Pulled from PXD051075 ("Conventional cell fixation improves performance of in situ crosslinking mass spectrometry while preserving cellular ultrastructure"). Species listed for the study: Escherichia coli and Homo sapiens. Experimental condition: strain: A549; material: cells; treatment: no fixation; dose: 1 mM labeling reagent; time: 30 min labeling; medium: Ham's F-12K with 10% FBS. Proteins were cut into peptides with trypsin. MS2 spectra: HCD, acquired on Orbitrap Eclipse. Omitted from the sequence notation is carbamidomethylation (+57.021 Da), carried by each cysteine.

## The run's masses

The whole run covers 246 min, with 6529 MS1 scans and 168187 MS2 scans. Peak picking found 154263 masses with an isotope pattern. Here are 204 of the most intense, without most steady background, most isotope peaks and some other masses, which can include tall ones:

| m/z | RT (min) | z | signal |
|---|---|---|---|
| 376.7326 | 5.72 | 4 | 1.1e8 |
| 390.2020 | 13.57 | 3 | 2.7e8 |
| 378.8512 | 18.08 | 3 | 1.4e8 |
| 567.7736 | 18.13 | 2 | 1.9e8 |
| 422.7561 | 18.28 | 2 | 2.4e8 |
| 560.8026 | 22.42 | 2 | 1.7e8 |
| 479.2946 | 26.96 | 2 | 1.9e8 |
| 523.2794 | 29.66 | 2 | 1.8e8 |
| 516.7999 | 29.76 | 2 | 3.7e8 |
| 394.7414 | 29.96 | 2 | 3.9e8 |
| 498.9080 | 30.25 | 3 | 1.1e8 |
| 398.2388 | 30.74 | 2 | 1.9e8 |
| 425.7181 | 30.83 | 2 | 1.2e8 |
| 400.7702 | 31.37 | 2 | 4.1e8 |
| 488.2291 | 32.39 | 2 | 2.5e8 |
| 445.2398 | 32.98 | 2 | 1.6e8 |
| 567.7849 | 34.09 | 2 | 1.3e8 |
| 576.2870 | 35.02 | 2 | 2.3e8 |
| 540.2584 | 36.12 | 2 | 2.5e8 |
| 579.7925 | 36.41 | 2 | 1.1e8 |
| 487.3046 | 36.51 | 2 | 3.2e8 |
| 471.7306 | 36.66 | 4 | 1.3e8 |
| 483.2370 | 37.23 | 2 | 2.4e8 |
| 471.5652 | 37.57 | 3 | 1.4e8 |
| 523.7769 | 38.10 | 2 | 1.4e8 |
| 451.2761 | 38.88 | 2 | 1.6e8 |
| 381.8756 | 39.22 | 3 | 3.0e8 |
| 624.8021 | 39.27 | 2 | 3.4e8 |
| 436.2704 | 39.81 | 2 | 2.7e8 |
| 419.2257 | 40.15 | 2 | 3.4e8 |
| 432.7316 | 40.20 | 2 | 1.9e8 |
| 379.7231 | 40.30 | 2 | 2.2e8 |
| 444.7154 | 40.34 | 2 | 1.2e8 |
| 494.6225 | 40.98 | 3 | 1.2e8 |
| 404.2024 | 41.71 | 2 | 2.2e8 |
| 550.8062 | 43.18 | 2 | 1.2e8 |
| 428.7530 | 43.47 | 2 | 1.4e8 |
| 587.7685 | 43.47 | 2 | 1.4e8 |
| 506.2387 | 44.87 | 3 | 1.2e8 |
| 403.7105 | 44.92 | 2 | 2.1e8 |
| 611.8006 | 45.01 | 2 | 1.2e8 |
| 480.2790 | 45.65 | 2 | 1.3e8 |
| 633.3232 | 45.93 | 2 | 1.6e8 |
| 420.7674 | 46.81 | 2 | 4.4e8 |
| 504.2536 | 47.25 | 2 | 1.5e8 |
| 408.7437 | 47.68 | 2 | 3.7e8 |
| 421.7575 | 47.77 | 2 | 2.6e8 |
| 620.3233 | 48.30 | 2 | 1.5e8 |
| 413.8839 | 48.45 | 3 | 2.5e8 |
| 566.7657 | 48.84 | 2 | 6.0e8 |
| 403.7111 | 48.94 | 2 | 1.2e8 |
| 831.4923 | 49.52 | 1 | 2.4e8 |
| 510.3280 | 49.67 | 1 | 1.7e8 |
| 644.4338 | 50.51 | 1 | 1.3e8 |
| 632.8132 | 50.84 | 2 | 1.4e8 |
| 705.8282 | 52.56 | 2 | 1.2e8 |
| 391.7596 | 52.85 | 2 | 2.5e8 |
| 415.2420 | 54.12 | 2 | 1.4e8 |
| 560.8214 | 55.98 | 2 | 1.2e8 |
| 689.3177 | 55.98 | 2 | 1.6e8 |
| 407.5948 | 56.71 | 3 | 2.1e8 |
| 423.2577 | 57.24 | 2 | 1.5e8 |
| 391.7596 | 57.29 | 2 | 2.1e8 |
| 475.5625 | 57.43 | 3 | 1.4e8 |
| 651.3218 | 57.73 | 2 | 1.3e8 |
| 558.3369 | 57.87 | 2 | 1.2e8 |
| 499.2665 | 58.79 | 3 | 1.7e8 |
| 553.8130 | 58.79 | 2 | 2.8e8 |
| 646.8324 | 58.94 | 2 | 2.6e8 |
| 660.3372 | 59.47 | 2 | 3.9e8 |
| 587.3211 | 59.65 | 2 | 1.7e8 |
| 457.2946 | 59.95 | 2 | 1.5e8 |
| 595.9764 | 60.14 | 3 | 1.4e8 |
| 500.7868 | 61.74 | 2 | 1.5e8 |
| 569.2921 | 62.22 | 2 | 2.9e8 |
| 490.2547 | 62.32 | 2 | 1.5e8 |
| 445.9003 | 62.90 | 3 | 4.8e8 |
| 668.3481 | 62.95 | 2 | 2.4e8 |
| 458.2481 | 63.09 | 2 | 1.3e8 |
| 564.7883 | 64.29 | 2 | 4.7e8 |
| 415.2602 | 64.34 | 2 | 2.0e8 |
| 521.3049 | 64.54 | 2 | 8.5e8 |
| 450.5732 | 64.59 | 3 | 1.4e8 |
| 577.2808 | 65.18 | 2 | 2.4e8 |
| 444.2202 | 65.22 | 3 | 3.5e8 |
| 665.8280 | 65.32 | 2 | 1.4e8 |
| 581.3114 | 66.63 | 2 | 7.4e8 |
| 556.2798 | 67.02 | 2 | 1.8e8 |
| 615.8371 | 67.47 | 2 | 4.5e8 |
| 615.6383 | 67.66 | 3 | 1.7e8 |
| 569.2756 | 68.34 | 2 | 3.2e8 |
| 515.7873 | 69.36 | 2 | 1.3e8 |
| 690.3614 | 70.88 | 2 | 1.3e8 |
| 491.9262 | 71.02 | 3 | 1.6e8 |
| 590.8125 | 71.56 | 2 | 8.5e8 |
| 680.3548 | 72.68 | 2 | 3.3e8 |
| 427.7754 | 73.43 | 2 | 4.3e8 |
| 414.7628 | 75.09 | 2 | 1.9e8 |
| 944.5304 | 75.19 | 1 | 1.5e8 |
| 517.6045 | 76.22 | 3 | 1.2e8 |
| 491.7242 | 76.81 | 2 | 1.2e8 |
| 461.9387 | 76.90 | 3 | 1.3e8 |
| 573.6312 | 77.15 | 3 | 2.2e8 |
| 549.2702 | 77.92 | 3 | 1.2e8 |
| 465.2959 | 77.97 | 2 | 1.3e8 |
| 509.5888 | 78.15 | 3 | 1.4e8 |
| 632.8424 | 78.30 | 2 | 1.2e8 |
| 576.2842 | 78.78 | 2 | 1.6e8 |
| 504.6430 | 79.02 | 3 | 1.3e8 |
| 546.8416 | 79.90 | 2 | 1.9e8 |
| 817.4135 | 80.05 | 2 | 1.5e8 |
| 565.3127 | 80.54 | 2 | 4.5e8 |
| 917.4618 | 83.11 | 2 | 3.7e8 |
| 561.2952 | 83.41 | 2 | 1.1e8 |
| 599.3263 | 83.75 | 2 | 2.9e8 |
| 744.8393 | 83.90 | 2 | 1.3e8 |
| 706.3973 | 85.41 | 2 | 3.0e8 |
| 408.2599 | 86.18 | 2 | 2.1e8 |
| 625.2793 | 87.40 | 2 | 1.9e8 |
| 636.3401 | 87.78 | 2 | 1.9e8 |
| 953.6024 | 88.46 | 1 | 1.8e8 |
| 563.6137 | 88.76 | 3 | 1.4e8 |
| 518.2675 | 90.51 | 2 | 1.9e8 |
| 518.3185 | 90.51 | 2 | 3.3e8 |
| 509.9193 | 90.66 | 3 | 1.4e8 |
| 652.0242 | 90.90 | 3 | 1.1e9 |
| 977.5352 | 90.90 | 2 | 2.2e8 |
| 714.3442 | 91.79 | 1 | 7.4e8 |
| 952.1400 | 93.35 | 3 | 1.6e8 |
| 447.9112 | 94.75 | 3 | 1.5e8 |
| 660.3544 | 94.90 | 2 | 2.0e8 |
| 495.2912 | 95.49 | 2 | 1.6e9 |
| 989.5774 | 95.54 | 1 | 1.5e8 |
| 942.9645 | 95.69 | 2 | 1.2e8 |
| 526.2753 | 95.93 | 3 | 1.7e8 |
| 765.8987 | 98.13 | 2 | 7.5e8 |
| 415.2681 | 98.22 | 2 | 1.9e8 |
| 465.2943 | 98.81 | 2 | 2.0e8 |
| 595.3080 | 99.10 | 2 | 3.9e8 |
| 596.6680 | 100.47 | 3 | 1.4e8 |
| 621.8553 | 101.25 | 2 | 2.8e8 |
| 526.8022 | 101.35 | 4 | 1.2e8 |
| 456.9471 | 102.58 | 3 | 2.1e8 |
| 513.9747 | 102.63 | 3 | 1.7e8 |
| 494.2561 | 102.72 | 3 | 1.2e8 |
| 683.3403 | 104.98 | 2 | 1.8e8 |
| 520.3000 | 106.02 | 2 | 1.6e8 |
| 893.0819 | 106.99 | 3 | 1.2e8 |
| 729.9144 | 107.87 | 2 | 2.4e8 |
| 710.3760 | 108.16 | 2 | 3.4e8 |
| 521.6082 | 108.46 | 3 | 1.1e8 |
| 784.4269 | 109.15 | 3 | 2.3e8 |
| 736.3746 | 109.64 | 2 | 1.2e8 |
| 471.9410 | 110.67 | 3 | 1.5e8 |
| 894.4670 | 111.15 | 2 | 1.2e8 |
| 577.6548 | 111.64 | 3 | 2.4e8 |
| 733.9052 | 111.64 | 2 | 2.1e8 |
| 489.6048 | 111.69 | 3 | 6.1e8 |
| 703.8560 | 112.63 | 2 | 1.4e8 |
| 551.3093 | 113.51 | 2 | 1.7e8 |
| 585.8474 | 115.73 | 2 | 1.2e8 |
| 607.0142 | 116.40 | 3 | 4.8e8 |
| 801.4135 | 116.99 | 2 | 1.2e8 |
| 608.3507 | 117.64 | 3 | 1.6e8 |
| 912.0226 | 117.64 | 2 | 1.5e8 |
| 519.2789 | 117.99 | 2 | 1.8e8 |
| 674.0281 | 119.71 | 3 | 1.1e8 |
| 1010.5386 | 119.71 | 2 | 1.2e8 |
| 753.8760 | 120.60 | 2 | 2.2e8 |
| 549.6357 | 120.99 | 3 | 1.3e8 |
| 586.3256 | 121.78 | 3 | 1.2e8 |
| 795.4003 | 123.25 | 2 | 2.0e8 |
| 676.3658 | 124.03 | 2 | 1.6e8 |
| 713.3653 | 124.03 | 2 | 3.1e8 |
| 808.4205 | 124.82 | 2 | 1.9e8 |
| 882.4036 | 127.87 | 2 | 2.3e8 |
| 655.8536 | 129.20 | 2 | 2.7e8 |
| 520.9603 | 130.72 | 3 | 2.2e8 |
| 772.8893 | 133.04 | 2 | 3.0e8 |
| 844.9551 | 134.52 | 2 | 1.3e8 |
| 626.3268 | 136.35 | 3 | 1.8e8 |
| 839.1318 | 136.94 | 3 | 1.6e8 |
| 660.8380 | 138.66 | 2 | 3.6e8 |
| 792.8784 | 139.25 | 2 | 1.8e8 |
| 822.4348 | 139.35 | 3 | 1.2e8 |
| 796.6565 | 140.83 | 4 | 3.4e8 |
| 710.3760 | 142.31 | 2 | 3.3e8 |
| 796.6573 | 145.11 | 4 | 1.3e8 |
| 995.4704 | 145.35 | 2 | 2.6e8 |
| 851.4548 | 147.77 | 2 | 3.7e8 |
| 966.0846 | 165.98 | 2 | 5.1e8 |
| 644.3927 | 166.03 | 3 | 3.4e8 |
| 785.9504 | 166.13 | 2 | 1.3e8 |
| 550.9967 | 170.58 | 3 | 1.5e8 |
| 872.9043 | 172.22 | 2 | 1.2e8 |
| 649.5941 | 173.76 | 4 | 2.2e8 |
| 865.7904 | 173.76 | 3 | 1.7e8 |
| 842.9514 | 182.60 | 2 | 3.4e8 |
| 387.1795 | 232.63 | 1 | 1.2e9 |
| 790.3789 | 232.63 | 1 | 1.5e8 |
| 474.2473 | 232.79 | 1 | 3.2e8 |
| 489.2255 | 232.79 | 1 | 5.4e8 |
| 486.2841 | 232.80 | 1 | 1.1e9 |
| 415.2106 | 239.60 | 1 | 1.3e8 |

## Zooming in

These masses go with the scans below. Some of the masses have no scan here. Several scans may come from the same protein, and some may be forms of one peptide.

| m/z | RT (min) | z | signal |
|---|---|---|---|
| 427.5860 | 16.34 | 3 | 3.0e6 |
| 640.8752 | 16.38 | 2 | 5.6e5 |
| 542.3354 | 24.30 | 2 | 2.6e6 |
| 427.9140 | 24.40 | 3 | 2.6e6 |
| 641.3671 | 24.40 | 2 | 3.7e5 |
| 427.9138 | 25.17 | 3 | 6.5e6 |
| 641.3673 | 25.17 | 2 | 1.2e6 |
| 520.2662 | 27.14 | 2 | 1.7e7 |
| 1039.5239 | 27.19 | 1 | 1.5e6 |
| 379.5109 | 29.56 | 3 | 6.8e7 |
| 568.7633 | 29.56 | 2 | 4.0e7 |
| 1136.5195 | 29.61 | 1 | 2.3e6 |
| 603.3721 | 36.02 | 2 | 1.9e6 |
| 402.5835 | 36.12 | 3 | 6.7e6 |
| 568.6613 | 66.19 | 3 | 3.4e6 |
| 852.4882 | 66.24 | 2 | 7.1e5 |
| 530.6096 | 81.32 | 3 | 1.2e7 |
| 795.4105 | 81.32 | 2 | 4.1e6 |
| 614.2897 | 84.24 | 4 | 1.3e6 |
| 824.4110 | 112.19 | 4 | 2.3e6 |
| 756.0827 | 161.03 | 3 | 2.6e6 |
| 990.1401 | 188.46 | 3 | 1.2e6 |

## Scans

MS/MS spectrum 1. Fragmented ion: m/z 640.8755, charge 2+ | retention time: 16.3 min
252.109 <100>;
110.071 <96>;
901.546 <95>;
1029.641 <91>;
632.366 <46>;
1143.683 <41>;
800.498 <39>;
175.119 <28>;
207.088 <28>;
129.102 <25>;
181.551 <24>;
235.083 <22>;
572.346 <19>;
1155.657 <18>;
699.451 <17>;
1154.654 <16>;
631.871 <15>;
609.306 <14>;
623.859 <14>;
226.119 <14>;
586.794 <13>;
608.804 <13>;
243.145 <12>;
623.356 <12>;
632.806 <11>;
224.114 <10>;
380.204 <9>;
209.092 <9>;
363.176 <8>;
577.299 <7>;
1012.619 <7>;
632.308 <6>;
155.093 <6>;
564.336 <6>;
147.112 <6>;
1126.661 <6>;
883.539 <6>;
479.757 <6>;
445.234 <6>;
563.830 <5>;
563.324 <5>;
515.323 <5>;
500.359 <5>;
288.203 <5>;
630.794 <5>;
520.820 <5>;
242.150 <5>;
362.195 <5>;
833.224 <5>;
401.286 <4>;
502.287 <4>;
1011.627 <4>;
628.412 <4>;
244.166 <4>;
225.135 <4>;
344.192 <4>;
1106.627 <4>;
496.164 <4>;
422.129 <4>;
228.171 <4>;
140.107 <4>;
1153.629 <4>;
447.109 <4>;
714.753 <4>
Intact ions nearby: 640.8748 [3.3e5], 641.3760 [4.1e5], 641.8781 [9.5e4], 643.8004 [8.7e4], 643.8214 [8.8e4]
Annotated peaks:
| m/z | ion |
|---|---|
| 252.109 | b2+ |
| 110.071 | H immonium |
| 901.546 | y8+ |
| 1029.641 | y9+ |
| 632.366 | prec-NH3++ |
| 1143.683 | y10+ |
| 800.498 | y7+ |
| 175.119 | y1+ |
| 235.083 | b2-NH3+ |
| 572.346 | y10++ |
| 699.451 | y6+ |
| 631.871 | prec-H2O++ |
| 243.145 | internal NK |
| 224.114 | a2+ |
| 380.204 | b3+ |
| 363.176 | b3-NH3+ |
| 1012.619 | y9-NH3+ |
| 564.336 | y10-NH3++ 13C |
| 1126.661 | y10-NH3+ |
| 883.539 | y8-H2O+ |
| 563.830 | y10-NH3++ |
| 515.323 | y9++ |
| 500.359 | y4+ |
| 288.203 | y2+ |
| 362.195 | b3-H2O+ |
| 401.286 | y3+ |
| 1011.627 | y9-H2O+ |
| 628.412 | y5+ |
| 344.192 | internal NKT |
| 1106.627 | b10+ |
Rank 1: HNKTTAQVLIR, 99%

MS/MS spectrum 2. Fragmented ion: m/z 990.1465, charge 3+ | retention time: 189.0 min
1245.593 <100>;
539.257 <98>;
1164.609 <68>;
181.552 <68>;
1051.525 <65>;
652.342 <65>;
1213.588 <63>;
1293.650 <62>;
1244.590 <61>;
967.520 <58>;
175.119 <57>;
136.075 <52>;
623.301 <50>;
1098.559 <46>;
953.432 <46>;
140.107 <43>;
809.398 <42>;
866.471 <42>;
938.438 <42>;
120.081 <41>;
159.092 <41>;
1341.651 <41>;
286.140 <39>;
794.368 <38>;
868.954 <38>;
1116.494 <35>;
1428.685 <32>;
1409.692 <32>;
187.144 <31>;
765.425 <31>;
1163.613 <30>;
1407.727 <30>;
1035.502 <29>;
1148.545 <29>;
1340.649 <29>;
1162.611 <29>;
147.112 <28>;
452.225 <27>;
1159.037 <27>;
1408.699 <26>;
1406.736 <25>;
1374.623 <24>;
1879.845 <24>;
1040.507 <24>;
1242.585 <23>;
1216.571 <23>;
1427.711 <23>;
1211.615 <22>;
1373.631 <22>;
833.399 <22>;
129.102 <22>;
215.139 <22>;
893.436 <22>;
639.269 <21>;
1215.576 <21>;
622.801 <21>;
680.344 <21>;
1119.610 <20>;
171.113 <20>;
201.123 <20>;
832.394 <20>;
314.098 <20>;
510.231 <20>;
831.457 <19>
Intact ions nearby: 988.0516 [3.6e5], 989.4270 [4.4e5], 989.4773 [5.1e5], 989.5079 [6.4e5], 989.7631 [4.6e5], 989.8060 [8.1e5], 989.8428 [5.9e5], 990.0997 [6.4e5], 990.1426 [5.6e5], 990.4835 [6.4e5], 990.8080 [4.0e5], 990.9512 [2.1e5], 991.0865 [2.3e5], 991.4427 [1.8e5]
Annotated peaks:
| m/z | ion |
|---|---|
| 539.257 | y4+ |
| 652.342 | y5+ |
| 1213.588 | y10+ |
| 967.520 | y8+ |
| 175.119 | y1+ |
| 136.075 | Y immonium |
| 1098.559 | y9+ |
| 866.471 | y7+ |
| 120.081 | F immonium |
| 1341.651 | y11+ |
| 1428.685 | y12+ |
| 765.425 | y6+ |
| 1340.649 | b11+ |
| 452.225 | y3+ |
| 1211.615 | b10+ |
Rank 1: IAENFKVFDFELSSQDMTTLLSYNR, 99%
Apparently also in the isolation window: DHSVAESLNYVASWNMSMLQTQDLVK (3+, m/z 989.47): y1+ 147.112, b5+ 510.231, b6+ 639.269, y7+ 831.457, b9+ 953.432, b10+ 1116.494, y10+ 1162.611, y11+ 1293.650, b13+ 1373.631

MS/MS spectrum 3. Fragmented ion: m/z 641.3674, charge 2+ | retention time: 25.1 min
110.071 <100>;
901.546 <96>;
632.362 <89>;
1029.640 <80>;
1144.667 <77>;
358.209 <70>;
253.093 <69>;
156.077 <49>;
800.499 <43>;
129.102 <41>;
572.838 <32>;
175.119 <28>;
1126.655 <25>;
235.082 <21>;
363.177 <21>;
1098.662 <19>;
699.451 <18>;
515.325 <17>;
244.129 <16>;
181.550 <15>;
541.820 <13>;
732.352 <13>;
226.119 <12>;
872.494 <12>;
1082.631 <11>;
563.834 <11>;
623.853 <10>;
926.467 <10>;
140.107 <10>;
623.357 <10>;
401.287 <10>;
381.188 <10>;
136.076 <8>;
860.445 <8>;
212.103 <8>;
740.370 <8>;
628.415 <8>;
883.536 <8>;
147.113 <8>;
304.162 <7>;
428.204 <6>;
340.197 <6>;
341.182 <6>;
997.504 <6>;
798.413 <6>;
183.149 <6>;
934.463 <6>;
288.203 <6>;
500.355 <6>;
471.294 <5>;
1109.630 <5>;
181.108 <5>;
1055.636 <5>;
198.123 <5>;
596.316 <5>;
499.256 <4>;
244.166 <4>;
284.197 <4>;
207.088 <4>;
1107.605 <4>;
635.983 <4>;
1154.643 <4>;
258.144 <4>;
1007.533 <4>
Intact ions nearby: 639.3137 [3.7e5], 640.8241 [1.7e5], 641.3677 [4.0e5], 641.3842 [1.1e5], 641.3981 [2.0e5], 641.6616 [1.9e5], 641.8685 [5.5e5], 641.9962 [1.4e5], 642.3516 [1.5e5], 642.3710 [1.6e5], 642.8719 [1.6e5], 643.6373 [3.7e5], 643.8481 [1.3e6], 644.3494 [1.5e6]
Relative to scan 1, the neutral mass is about 0.98 Da heavier. Shared peaks include that scan's y3+, y4+, y5+, y6+, y7+, y8+, y9+ and y9++. Moved by the same mass, divided by the ion's charge: scan 1's b2+ to 253.093, b3+ to 381.188, b10+ to 1107.605, y10+ to 1144.667, y10++ to 572.838.
Annotated peaks:
| m/z | ion |
|---|---|
| 110.071 | H immonium |
| 901.546 | y8+ |
| 632.362 | prec-H2O++ |
| 1029.640 | y9+ |
| 1144.667 | y10+ |
| 253.093 | b2+ |
| 800.499 | y7+ |
| 572.838 | y10++ |
| 175.119 | y1+ |
| 1126.655 | y10-H2O+ |
| 235.082 | b2-H2O+ |
| 363.177 | b3-H2O+ |
| 699.451 | y6+ |
| 515.325 | y9++ |
| 244.129 | internal N(+0.98)K |
| 563.834 | y10-H2O++ |
| 401.287 | y3+ |
| 381.188 | b3+ |
| 628.415 | y5+ |
| 883.536 | y8-H2O+ |
| 288.203 | y2+ |
| 500.355 | y4+ |
| 1107.605 | b10+ |
Rank 1: HN(+0.98)KTTAQVLIR, 99%

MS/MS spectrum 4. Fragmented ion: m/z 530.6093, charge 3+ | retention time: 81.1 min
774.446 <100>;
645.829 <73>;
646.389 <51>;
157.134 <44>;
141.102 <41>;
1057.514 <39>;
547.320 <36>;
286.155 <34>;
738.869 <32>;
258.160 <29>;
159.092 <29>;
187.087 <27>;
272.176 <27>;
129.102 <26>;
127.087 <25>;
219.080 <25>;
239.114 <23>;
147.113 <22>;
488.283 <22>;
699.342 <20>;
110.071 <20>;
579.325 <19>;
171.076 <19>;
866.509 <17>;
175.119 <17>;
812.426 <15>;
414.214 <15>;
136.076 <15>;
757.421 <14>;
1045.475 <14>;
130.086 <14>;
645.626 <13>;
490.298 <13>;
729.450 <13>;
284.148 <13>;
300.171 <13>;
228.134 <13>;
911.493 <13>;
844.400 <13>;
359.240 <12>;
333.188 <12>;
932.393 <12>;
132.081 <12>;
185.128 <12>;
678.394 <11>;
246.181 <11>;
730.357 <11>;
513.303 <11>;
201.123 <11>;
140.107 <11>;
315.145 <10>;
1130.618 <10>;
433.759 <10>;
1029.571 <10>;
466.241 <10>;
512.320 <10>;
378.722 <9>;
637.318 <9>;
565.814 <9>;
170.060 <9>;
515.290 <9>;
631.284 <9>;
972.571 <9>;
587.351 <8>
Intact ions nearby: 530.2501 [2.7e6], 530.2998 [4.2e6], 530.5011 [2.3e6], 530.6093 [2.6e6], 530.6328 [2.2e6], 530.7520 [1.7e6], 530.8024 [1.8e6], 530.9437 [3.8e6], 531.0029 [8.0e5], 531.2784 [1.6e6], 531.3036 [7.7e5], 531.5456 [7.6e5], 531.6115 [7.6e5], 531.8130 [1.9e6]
Annotated peaks:
| m/z | ion |
|---|---|
| 645.829 | y10++ |
| 738.869 | y11++ |
| 159.092 | W immonium |
| 272.176 | a2+ |
| 129.102 | y1-H2O+ |
| 147.113 | y1+ |
| 110.071 | H immonium |
| 866.509 | y7+ |
| 136.076 | Y immonium |
| 130.086 | y1-NH3+ |
| 729.450 | y6+ |
| 300.171 | b2+ |
| 246.181 | y2+ |
| 730.357 | y11-NH3++ |
| 1130.618 | y9+ |
| 433.759 | y7++ |
| 1029.571 | y8+ |
| 637.318 | y10-NH3++ |
| 565.814 | y9++ |
| 515.290 | y8++ |
Rank 1: LWCTYHEK(+56.03)GLVK, 85%

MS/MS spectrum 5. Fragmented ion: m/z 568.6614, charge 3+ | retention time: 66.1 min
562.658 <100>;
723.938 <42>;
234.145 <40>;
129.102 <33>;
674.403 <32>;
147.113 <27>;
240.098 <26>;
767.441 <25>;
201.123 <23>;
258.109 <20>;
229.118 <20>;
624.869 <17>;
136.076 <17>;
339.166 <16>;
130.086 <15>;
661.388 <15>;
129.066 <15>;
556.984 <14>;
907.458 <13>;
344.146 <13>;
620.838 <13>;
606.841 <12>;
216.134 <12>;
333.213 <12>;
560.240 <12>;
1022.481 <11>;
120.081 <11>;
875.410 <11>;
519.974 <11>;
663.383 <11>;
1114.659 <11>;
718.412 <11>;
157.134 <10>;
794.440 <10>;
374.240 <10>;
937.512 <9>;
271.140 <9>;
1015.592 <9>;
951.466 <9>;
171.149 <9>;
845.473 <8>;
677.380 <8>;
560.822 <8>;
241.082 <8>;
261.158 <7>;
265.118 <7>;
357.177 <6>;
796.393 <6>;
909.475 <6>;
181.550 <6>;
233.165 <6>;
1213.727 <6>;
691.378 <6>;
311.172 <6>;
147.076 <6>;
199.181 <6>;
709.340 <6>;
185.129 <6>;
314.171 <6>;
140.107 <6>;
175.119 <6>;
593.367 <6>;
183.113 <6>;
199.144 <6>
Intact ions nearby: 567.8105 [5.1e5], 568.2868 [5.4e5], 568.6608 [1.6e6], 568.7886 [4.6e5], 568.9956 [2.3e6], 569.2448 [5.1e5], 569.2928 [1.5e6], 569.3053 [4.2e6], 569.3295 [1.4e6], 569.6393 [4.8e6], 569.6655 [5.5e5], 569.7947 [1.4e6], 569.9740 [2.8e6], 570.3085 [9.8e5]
Annotated peaks:
| m/z | ion |
|---|---|
| 562.658 | prec-H2O+++ |
| 723.938 | y12++ |
| 234.145 | y2+ |
| 129.102 | y1-H2O+ |
| 674.403 | y11++ |
| 147.113 | y1+ |
| 240.098 | b2-H2O+ |
| 258.109 | b2+ |
| 624.869 | y10++ |
| 339.166 | b3-H2O+ |
| 130.086 | y1-NH3+ |
| 620.838 | b10-H2O++ |
| 216.134 | y2-H2O+ |
| 333.213 | y3+ |
| 120.081 | F immonium |
| 171.149 | internal VV-CO |
| 677.380 | b11-H2O++ |
| 560.822 | y9++ |
| 241.082 | b2-NH3+ |
| 261.158 | internal LF |
| 357.177 | b3+ |
| 233.165 | internal LF-CO |
| 593.367 | y5+ |
| 199.144 | internal VV |
Rank 1: EQVVKREELFIVSK, 99%

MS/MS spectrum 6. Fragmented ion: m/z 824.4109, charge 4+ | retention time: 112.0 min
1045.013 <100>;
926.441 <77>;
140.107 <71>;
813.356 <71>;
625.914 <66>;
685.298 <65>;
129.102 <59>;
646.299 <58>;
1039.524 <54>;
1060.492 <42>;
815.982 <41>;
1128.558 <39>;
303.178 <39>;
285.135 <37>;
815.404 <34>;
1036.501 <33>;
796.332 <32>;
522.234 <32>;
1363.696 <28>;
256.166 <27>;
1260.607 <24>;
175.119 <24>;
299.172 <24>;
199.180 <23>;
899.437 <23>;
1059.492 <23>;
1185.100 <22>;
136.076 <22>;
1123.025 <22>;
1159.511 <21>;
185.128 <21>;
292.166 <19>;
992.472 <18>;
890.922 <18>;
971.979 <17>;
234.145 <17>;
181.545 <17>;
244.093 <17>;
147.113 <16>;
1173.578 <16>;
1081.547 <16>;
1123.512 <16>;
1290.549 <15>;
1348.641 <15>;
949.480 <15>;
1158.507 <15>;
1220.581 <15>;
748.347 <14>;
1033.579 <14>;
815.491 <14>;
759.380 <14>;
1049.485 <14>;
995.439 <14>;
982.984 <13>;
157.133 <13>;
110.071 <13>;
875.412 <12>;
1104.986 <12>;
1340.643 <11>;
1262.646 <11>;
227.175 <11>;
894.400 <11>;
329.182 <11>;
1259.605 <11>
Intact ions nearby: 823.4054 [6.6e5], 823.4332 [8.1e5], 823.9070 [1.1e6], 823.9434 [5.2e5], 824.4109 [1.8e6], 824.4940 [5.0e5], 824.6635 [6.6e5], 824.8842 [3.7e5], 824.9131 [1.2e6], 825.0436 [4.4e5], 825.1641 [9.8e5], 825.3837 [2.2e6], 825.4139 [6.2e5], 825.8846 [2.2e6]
Annotated peaks:
| m/z | ion |
|---|---|
| 926.441 | y7+ |
| 813.356 | y6+ |
| 685.298 | y5+ |
| 129.102 | y1-H2O+ |
| 1039.524 | y8+ |
| 1128.558 | b18++ |
| 1036.501 | b17++ |
| 796.332 | y6-NH3+ |
| 522.234 | y4+ |
| 899.437 | b15-NH3++ |
| 1185.100 | b19++ |
| 136.076 | Y immonium |
| 292.166 | b2+ |
| 971.979 | b16++ |
| 234.145 | y2+ |
| 147.113 | y1+ |
| 110.071 | H immonium |
| 1340.643 | b11+ |
Rank 1: YKPAVNQIECHPYLTQEK(+56.03)LIQYCQSK, 40%

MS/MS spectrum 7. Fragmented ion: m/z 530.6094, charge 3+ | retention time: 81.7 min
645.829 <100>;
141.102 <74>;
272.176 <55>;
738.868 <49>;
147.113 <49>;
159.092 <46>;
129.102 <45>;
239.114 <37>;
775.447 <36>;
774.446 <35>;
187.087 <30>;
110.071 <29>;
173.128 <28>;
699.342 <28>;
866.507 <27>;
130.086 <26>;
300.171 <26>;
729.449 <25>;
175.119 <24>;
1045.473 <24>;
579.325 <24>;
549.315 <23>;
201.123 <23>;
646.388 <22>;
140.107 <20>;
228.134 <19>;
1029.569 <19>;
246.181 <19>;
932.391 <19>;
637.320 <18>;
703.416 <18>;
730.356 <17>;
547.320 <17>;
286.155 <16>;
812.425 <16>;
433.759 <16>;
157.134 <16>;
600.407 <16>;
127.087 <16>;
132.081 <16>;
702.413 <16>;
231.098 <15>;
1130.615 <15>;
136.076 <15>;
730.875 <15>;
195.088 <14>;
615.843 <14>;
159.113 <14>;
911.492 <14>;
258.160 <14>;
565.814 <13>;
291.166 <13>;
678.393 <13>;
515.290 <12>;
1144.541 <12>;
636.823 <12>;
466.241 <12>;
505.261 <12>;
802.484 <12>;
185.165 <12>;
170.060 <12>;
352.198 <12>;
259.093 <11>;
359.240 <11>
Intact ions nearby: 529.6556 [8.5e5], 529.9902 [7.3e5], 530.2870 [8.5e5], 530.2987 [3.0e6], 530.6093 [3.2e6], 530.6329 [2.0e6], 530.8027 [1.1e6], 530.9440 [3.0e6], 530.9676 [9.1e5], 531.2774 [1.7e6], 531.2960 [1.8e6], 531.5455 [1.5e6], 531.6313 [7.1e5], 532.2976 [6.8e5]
The same precursor as scan 4. The peaks in common include scan 4's y7+, y7++, y8+, y8++, y9+, y9++, y10++ and y11++.
Annotated peaks:
| m/z | ion |
|---|---|
| 645.829 | y10++ |
| 272.176 | a2+ |
| 738.868 | y11++ |
| 147.113 | y1+ |
| 159.092 | W immonium |
| 129.102 | y1-H2O+ |
| 110.071 | H immonium |
| 866.507 | y7+ |
| 130.086 | y1-NH3+ |
| 300.171 | b2+ |
| 729.449 | y6+ |
| 1029.569 | y8+ |
| 246.181 | y2+ |
| 637.320 | y10-NH3++ |
| 730.356 | y11-NH3++ |
| 433.759 | y7++ |
| 600.407 | y5+ |
| 1130.615 | y9+ |
| 136.076 | Y immonium |
| 565.814 | y9++ |
| 515.290 | y8++ |
| 636.823 | y10-H2O++ |
Rank 1: LWCTYHEK(+56.03)GLVK, 85%

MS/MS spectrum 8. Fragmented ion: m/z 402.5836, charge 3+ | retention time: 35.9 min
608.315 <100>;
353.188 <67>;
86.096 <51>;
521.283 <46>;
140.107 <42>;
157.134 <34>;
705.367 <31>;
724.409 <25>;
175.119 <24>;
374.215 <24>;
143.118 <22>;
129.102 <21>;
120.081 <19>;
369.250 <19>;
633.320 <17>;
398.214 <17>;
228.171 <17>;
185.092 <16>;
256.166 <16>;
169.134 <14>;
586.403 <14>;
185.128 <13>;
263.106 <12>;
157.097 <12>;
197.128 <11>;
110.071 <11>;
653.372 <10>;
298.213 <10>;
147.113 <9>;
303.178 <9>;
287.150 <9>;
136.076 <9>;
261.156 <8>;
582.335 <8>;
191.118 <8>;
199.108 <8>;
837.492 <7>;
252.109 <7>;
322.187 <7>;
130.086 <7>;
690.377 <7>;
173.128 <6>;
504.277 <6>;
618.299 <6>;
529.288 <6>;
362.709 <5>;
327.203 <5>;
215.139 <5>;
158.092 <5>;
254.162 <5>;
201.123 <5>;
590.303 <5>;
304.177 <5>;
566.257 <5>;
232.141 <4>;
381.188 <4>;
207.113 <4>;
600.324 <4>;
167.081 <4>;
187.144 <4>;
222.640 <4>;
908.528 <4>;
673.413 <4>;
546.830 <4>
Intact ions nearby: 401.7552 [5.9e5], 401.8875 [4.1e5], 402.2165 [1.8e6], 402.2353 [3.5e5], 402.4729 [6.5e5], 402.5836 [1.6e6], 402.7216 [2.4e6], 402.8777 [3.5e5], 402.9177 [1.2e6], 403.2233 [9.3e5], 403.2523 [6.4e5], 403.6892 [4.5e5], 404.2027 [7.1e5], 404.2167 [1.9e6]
Annotated peaks:
| m/z | ion |
|---|---|
| 86.096 | L/I immonium |
| 724.409 | y6+ |
| 129.102 | y1-H2O+ |
| 369.250 | b3+ |
| 398.214 | y3+ |
| 256.166 | internal AIA |
| 185.128 | b3++ |
| 110.071 | H immonium |
| 653.372 | y5+ |
| 298.213 | b2+ |
| 147.113 | y1+ |
| 261.156 | y2+ |
| 582.335 | y4+ |
| 837.492 | y7+ |
| 130.086 | y1-NH3+ |
| 362.709 | y6++ |
| 327.203 | internal AAK(+56.03) |
| 381.188 | y3-NH3+ |
| 908.528 | y8+ |
| 546.830 | y9++ |
Rank 1: IK(+56.03)AIAAK(+56.03)HNK, 90%

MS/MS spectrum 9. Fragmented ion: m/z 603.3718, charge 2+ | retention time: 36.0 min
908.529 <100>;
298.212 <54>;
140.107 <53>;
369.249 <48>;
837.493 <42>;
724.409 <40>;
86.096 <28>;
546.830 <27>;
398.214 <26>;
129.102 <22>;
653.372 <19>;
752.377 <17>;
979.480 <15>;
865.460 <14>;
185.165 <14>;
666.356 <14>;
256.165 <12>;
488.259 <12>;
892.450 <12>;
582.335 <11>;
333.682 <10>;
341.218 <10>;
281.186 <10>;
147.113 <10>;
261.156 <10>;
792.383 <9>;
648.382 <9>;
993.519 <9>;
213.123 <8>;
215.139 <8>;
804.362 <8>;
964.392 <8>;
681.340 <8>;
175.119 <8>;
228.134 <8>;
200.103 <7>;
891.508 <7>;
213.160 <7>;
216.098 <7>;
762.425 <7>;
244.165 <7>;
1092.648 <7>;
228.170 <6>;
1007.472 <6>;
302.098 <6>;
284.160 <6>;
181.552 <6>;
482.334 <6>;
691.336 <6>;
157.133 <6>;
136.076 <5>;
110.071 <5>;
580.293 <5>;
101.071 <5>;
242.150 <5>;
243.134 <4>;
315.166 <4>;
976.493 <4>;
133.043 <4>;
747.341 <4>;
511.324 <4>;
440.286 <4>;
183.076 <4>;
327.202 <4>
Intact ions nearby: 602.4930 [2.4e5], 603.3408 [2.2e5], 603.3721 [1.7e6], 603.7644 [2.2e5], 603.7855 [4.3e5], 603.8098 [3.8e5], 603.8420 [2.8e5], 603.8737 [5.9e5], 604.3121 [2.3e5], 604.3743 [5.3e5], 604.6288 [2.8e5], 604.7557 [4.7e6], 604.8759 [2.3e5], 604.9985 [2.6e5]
The same neutral mass as scan 8, in a different charge state and at about the same time. The peaks in common include scan 8's y2+, y3+, y4+, y5+, y6+, y7+, y8+ and y9++.
Annotated peaks:
| m/z | ion |
|---|---|
| 908.529 | y8+ |
| 298.212 | b2+ |
| 369.249 | b3+ |
| 837.493 | y7+ |
| 724.409 | y6+ |
| 86.096 | L/I immonium |
| 546.830 | y9++ |
| 398.214 | y3+ |
| 129.102 | y1-H2O+ |
| 653.372 | y5+ |
| 256.165 | internal K(+56.03)A |
| 582.335 | y4+ |
| 281.186 | b2-NH3+ |
| 147.113 | y1+ |
| 261.156 | y2+ |
| 891.508 | y8-NH3+ |
| 1092.648 | y9+ |
| 228.170 | internal K(+56.03)A-CO |
| 482.334 | b4+ |
| 110.071 | H immonium |
| 440.286 | internal K(+56.03)AIA |
| 327.202 | internal AAK(+56.03) |
Rank 1: IK(+56.03)AIAAK(+56.03)HNK, 90%

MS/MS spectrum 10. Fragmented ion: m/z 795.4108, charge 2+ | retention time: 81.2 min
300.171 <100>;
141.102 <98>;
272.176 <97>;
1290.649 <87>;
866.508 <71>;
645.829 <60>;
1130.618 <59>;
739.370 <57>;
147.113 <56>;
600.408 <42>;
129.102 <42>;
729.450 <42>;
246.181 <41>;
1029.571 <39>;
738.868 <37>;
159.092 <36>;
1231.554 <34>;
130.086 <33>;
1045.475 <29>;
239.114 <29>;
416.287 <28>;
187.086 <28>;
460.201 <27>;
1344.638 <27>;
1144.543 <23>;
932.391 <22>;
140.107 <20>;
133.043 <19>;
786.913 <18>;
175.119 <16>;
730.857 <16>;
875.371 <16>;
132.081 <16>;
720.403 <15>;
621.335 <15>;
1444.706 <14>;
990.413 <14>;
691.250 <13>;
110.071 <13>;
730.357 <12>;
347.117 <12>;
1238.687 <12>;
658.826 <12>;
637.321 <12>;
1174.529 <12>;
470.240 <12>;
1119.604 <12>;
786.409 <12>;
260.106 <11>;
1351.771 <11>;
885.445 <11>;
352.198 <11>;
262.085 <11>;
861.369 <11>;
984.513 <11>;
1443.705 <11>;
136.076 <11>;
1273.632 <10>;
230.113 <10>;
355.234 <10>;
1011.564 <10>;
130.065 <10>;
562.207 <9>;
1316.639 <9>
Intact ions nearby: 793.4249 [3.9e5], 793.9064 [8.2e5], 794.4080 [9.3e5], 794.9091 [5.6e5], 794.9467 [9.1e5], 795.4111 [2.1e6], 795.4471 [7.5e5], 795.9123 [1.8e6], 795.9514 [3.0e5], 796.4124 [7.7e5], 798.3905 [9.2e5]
The same neutral mass as scan 7, at another charge. The peaks in common include scan 7's y2+, y5+, y6+, y7+, y8+, y9+, y10++ and y11++.
Annotated peaks:
| m/z | ion |
|---|---|
| 300.171 | b2+ |
| 272.176 | a2+ |
| 1290.649 | y10+ |
| 866.508 | y7+ |
| 645.829 | y10++ |
| 1130.618 | y9+ |
| 739.370 | y11++ 13C |
| 147.113 | y1+ |
| 600.408 | y5+ |
| 129.102 | y1-H2O+ |
| 729.450 | y6+ |
| 246.181 | y2+ |
| 1029.571 | y8+ |
| 738.868 | y11++ |
| 159.092 | W immonium |
| 1231.554 | b9+ |
| 130.086 | y1-NH3+ |
| 416.287 | y4+ |
| 460.201 | b3+ |
| 1344.638 | b10+ |
| 133.043 | C(cam) immonium |
| 786.913 | prec-H2O++ 13C |
| 730.857 | y11-NH3++ 13C |
| 1444.706 | b11+ 13C |
| 990.413 | b7+ |
| 110.071 | H immonium |
| 730.357 | y11-NH3++ |
| 347.117 | internal WC |
| 637.321 | y10-NH3++ |
| 1174.529 | b8+ |
| 786.409 | prec-H2O++ |
| 262.085 | internal CT |
| 861.369 | b6+ |
| 1443.705 | b11+ |
| 136.076 | Y immonium |
| 1273.632 | y10-NH3+ |
| 355.234 | internal K(+56.03)GL |
| 1011.564 | y8-H2O+ |
| 562.207 | internal CTYH |
| 1316.639 | a10+ |
Rank 1: LWCTYHEK(+56.03)GLVK, 90%

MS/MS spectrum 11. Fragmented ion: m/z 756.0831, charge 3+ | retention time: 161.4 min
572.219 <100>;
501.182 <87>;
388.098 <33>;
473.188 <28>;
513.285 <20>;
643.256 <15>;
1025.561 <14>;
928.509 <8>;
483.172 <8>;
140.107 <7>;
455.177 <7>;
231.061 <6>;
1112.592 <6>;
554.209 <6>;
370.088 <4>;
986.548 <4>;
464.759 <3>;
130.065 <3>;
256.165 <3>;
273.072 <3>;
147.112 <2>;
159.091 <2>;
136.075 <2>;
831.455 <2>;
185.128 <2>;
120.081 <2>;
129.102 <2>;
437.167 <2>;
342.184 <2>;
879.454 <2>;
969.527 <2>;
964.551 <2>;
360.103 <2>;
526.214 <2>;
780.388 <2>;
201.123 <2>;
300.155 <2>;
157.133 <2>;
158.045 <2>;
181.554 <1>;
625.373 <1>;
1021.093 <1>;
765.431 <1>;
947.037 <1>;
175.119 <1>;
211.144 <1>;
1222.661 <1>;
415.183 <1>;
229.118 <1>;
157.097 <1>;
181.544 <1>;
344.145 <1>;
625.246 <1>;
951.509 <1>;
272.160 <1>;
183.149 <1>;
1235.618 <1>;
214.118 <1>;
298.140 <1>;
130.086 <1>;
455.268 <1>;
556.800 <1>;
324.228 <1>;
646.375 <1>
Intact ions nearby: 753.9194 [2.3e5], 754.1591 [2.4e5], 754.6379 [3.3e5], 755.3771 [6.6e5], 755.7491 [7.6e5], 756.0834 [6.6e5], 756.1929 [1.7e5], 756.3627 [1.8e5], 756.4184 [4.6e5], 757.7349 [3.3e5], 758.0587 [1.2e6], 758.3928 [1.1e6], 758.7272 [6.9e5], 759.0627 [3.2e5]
Annotated peaks:
| m/z | ion |
|---|---|
| 513.285 | y10++ |
| 1025.561 | y10+ |
| 928.509 | y9+ |
| 1112.592 | y11+ |
| 464.759 | y9++ |
| 147.112 | y1+ |
| 159.091 | W immonium |
| 831.455 | y8+ |
| 129.102 | y1-H2O+ |
| 342.184 | b3+ |
| 969.527 | b9+ |
| 625.373 | b6+ |
| 765.431 | b8-H2O+ |
| 1222.661 | b11-H2O+ |
| 951.509 | b9-H2O+ |
| 130.086 | y1-NH3+ |
| 455.268 | b4+ |
| 556.800 | y11++ |
| 646.375 | y6+ |
Rank 1: MPILGLGTWK(+56.03)SPPGQVTEAVK isolated at M+1, 90%

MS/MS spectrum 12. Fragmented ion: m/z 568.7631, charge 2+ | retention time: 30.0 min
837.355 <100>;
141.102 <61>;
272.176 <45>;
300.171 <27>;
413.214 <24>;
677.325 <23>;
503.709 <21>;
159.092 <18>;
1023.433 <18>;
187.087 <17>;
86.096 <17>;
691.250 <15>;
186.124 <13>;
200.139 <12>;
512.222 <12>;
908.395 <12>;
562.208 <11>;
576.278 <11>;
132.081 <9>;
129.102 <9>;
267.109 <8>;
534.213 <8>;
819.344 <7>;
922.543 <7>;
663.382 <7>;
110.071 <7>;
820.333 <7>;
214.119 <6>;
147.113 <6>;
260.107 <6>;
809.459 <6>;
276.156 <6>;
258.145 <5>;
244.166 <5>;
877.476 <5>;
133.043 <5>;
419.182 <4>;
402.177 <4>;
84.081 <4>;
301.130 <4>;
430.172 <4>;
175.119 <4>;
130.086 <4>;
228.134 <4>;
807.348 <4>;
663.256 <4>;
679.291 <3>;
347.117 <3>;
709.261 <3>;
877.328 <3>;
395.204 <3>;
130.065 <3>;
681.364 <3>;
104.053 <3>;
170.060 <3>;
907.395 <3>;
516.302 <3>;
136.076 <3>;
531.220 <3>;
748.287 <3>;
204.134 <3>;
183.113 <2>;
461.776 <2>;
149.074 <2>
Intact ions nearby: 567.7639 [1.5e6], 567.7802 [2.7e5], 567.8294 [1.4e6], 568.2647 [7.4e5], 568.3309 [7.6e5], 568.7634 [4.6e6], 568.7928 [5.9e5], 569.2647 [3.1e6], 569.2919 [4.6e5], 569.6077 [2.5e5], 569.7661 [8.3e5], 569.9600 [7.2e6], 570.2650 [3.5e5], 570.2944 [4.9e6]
Against scan 4, this peptide measures about 453.29 Da lighter. Shared peaks include that scan's b2+ and y1+. Shifted by that mass, divided by the ion's charge: scan 4's y6+ to 276.156 (y2+ here), y7+ to 413.214 (y3+ here), y8+ to 576.278 (y4+ here), y9+ to 677.325 (y5+ here), y10++ to 419.182 (y6++ here).
Annotated peaks:
| m/z | ion |
|---|---|
| 837.355 | y6+ |
| 272.176 | a2+ |
| 300.171 | b2+ |
| 413.214 | y3+ |
| 677.325 | y5+ |
| 503.709 | y7-NH3++ |
| 159.092 | W immonium |
| 1023.433 | y7+ |
| 86.096 | L/I immonium |
| 512.222 | y7++ |
| 562.208 | internal CTYH |
| 576.278 | y4+ |
| 129.102 | y1-H2O+ |
| 267.109 | internal HE |
| 819.344 | y6-H2O+ |
| 110.071 | H immonium |
| 820.333 | y6-NH3+ |
| 147.113 | y1+ |
| 276.156 | y2+ |
| 258.145 | y2-H2O+ |
| 133.043 | C(cam) immonium |
| 419.182 | y6++ |
| 402.177 | internal TYH |
| 84.081 | K-NH3 immonium |
| 301.130 | internal YH |
| 430.172 | internal YHE |
| 130.086 | y1-NH3+ |
| 347.117 | internal WC |
| 395.204 | y3-H2O+ |
| 136.076 | Y immonium |
| 531.220 | internal TYHE |
Rank 1: LWCTYHEK, 99%

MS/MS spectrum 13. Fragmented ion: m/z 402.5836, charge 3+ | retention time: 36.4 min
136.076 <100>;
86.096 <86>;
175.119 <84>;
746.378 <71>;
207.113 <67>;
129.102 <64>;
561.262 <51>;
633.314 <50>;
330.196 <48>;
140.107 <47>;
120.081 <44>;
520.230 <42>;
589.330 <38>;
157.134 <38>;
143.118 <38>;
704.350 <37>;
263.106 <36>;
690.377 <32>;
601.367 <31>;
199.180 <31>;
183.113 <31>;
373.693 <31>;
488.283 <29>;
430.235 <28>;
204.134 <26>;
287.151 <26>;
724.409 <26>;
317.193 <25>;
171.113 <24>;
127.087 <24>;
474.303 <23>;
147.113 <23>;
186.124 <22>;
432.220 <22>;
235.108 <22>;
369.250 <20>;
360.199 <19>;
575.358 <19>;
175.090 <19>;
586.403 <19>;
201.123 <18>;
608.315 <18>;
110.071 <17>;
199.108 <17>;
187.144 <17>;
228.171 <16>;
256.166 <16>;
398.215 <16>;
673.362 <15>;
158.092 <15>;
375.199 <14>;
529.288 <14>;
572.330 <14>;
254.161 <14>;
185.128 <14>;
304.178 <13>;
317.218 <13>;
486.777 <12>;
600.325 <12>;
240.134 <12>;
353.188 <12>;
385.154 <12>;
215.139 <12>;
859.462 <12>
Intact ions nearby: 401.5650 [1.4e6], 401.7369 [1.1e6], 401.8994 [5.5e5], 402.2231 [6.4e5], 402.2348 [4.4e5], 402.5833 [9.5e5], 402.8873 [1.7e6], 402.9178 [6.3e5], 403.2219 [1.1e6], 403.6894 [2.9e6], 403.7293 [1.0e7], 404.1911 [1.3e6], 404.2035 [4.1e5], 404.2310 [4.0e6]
Same neutral mass and time as scan 8, whose b3+, b3++, y3+ and y6+ are here too. So this is probably the same peptide, although on its own this scan gives no match.
Annotated peaks: nothing assigned
Rank 1: not identified

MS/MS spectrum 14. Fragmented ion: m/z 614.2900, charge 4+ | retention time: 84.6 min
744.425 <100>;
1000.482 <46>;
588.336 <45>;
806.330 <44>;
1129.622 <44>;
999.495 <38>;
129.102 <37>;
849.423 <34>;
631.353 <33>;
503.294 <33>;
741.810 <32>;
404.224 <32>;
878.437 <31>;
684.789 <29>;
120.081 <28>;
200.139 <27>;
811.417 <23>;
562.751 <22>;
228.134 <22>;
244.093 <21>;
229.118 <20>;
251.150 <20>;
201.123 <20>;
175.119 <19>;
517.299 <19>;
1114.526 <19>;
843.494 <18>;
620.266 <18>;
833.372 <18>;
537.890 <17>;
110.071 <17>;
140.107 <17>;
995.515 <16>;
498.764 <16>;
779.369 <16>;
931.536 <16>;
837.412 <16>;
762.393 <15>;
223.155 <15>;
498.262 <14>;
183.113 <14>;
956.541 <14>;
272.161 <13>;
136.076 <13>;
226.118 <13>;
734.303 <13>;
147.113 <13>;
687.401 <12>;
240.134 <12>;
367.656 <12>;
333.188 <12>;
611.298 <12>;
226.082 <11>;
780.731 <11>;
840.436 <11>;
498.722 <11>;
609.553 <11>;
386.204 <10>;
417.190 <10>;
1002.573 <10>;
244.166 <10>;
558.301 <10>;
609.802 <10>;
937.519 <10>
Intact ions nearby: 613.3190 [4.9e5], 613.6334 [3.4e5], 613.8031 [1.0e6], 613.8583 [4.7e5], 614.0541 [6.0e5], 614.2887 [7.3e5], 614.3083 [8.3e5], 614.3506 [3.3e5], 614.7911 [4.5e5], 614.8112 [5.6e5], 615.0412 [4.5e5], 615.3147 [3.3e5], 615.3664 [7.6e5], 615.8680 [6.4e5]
Annotated peaks:
| m/z | ion |
|---|---|
| 744.425 | y7+ |
| 588.336 | y5+ |
| 806.330 | b13++ |
| 129.102 | y1-H2O+ |
| 741.810 | b12++ |
| 684.789 | b11++ |
| 562.751 | b9++ |
| 228.134 | internal GVA |
| 251.150 | b2+ |
| 517.299 | y4+ |
| 843.494 | y8+ |
| 620.266 | b10++ |
| 833.372 | b7+ |
| 537.890 | b13+++ |
| 110.071 | H immonium |
| 223.155 | a2+ |
| 136.076 | Y immonium |
| 734.303 | b6+ |
| 147.113 | y1+ |
| 687.401 | y6+ |
| 367.656 | b6++ |
| 498.722 | b8++ |
| 386.204 | y3-H2O+ |
| 417.190 | b7++ |
Rank 1: HIDCAHVYQN(+0.98)ENEVGVAIQEK, 95%

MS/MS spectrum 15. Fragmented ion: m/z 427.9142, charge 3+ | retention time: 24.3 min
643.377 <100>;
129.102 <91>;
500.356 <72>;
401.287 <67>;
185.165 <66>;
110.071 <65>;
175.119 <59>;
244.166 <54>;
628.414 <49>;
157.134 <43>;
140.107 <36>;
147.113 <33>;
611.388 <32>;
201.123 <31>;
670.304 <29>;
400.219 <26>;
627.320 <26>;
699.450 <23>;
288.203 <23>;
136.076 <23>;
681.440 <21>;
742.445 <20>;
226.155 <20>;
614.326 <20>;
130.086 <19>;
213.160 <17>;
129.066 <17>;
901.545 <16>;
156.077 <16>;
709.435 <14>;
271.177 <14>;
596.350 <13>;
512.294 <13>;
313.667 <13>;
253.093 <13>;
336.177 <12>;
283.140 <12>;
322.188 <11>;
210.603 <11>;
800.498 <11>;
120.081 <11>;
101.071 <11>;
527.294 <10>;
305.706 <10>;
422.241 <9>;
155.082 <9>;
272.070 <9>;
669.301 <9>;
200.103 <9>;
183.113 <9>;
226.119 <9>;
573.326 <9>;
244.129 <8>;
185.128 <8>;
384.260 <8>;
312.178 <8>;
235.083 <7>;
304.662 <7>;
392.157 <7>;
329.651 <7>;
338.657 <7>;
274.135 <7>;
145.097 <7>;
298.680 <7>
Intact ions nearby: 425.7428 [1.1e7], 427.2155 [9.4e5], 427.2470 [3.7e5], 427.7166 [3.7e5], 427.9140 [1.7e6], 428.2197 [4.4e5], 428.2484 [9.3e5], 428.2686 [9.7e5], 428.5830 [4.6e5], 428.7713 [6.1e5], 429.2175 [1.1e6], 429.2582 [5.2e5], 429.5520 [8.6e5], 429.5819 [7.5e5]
Same neutral mass as scan 3, at another charge. The peaks in common include that scan's y1+, y2+, y3+, y4+, y5+, y6+, y7+ and y8+.
Annotated peaks:
| m/z | ion |
|---|---|
| 500.356 | y4+ |
| 401.287 | y3+ |
| 110.071 | H immonium |
| 175.119 | y1+ |
| 628.414 | y5+ |
| 611.388 | y5-NH3+ |
| 400.219 | internal TAQV |
| 699.450 | y6+ |
| 288.203 | y2+ |
| 901.545 | y8+ |
| 271.177 | y2-NH3+ |
| 253.093 | b2+ |
| 283.140 | b5-H2O++ |
| 800.498 | y7+ |
| 101.071 | Q immonium |
| 422.241 | prec-NH3+++ |
| 384.260 | y3-NH3+ |
| 235.083 | b2-H2O+ |
Rank 1: HN(+0.98)KTTAQVLIR, 98%

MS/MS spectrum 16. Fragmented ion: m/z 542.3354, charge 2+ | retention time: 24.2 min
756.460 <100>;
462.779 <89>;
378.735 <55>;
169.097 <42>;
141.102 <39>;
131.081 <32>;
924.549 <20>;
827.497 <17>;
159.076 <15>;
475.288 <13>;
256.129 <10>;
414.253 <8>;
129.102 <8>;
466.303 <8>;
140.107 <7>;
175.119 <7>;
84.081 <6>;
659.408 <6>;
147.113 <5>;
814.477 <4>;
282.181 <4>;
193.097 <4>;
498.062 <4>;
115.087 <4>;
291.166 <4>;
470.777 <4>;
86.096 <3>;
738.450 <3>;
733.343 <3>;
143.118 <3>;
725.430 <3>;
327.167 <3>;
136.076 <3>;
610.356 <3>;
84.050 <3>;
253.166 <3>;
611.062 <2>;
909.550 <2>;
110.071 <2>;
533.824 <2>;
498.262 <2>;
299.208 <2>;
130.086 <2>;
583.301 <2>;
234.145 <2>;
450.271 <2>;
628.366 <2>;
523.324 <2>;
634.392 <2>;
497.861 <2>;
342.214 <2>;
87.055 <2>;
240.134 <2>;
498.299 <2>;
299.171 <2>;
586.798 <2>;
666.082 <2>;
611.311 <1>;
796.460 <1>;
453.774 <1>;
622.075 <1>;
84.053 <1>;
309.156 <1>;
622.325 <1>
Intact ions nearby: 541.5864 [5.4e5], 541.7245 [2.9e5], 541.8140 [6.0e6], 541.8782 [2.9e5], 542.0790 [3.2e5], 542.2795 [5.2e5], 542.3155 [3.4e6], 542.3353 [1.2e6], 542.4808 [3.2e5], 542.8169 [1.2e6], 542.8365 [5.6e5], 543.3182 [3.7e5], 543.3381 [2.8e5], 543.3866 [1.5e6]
Annotated peaks:
| m/z | ion |
|---|---|
| 175.119 | y1+ |
| 814.477 | y6+ |
| 86.096 | L/I immonium |
| 725.430 | b6+ |
| 253.166 | b2-NH3+ |
| 909.550 | b7+ |
| 533.824 | prec-NH3++ |
| 342.214 | y2-NH3+ |
| 796.460 | y6-H2O+ |
Rank 1: LREQVVK(+56.03)R, 40%

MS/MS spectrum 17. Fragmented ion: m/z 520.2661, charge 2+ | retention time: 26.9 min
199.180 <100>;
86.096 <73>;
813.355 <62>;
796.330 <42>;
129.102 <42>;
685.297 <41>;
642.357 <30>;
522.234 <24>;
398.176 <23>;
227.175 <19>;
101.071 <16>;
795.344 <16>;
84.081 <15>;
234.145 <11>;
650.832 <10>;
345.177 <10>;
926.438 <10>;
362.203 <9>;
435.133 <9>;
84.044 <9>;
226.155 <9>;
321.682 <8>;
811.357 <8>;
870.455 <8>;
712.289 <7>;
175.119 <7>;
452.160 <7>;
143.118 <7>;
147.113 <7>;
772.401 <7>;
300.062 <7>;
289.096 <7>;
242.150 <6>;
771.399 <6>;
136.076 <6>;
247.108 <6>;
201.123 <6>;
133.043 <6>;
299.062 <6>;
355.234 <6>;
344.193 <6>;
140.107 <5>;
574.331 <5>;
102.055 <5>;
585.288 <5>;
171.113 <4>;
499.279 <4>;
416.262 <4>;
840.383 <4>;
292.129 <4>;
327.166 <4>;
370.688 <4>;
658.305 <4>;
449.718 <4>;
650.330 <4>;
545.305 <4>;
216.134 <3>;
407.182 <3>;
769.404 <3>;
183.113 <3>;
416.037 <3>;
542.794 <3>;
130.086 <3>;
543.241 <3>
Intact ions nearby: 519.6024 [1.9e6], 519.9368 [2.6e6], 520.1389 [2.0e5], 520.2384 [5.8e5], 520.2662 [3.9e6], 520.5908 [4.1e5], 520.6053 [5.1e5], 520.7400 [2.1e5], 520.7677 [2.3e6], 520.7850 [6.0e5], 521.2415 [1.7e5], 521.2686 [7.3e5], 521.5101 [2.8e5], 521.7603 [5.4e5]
Annotated peaks:
| m/z | ion |
|---|---|
| 199.180 | a2+ |
| 86.096 | L/I immonium |
| 813.355 | y6+ |
| 796.330 | y6-NH3+ |
| 129.102 | y1-H2O+ |
| 685.297 | y5+ |
| 522.234 | y4+ |
| 398.176 | y6-H2O++ |
| 227.175 | b2+ |
| 101.071 | Q immonium |
| 795.344 | y6-H2O+ |
| 84.081 | K-NH3 immonium |
| 234.145 | y2+ |
| 345.177 | y3-NH3+ |
| 926.438 | y7+ |
| 362.203 | y3+ |
| 84.044 | Q-NH3 immonium |
| 452.160 | internal QYC |
| 147.113 | y1+ |
| 289.096 | internal CQ |
| 242.150 | internal IQ |
| 136.076 | Y immonium |
| 133.043 | C(cam) immonium |
| 355.234 | b3+ |
| 344.193 | y3-H2O+ |
| 292.129 | internal QY |
| 216.134 | y2-H2O+ |
| 407.182 | y6++ |
| 130.086 | y1-NH3+ |
Rank 1: LIQYCQSK, 99%

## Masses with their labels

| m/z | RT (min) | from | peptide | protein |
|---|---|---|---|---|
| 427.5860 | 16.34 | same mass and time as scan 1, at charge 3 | HNKTTAQVLIR | AKR1B1 |
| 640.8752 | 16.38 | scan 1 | HNKTTAQVLIR | AKR1B1 |
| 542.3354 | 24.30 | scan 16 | LREQVVK(+56.03)R (only a guess) | AKR1B1, if the peptide is right |
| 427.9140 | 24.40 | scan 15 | HN(+0.98)KTTAQVLIR | AKR1B1 |
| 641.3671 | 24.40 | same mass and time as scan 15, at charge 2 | HN(+0.98)KTTAQVLIR | AKR1B1 |
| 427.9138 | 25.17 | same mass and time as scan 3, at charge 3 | HN(+0.98)KTTAQVLIR | AKR1B1 |
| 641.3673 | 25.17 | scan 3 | HN(+0.98)KTTAQVLIR | AKR1B1 |
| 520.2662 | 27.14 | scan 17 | LIQYCQSK | AKR1B1 |
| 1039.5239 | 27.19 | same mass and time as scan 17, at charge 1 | LIQYCQSK | AKR1B1 |
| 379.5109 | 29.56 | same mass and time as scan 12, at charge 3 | LWCTYHEK | AKR1B1 |
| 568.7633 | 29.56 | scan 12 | LWCTYHEK | AKR1B1 |
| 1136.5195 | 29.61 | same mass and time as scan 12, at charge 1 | LWCTYHEK | AKR1B1 |
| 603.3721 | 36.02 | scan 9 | IK(+56.03)AIAAK(+56.03)HNK | AKR1B1 |
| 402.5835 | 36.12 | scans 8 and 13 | IK(+56.03)AIAAK(+56.03)HNK | AKR1B1 |
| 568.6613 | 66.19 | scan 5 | EQVVKREELFIVSK | AKR1B1 |
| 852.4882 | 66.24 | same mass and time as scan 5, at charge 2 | EQVVKREELFIVSK | AKR1B1 |
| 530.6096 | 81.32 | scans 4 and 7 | LWCTYHEK(+56.03)GLVK | AKR1B1 |
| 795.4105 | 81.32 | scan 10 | LWCTYHEK(+56.03)GLVK | AKR1B1 |
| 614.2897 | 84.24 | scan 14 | HIDCAHVYQN(+0.98)ENEVGVAIQEK | AKR1B1 |
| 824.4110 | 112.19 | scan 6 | YKPAVNQIECHPYLTQEK(+56.03)LIQYCQSK (only a guess) | AKR1B1, if the peptide is right |
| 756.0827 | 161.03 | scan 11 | MPILGLGTWK(+56.03)SPPGQVTEAVK isolated at M+1 | AKR1B1 |
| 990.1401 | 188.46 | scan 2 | IAENFKVFDFELSSQDMTTLLSYNR | AKR1B1 |

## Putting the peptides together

- Scans 1, 2, 3, 4, 5, 7, 8, 9, 10, 11, 12, 14, 15 and 17: 9 peptides of Aldo-keto reductase family 1 member B1 (AKR1B1, P15121). These scans cover residues 13-33, 42-62, 65-90, 196-203, 234-251 and 270-294 of its 316 residues. Scans 6 and 16 may belong here too.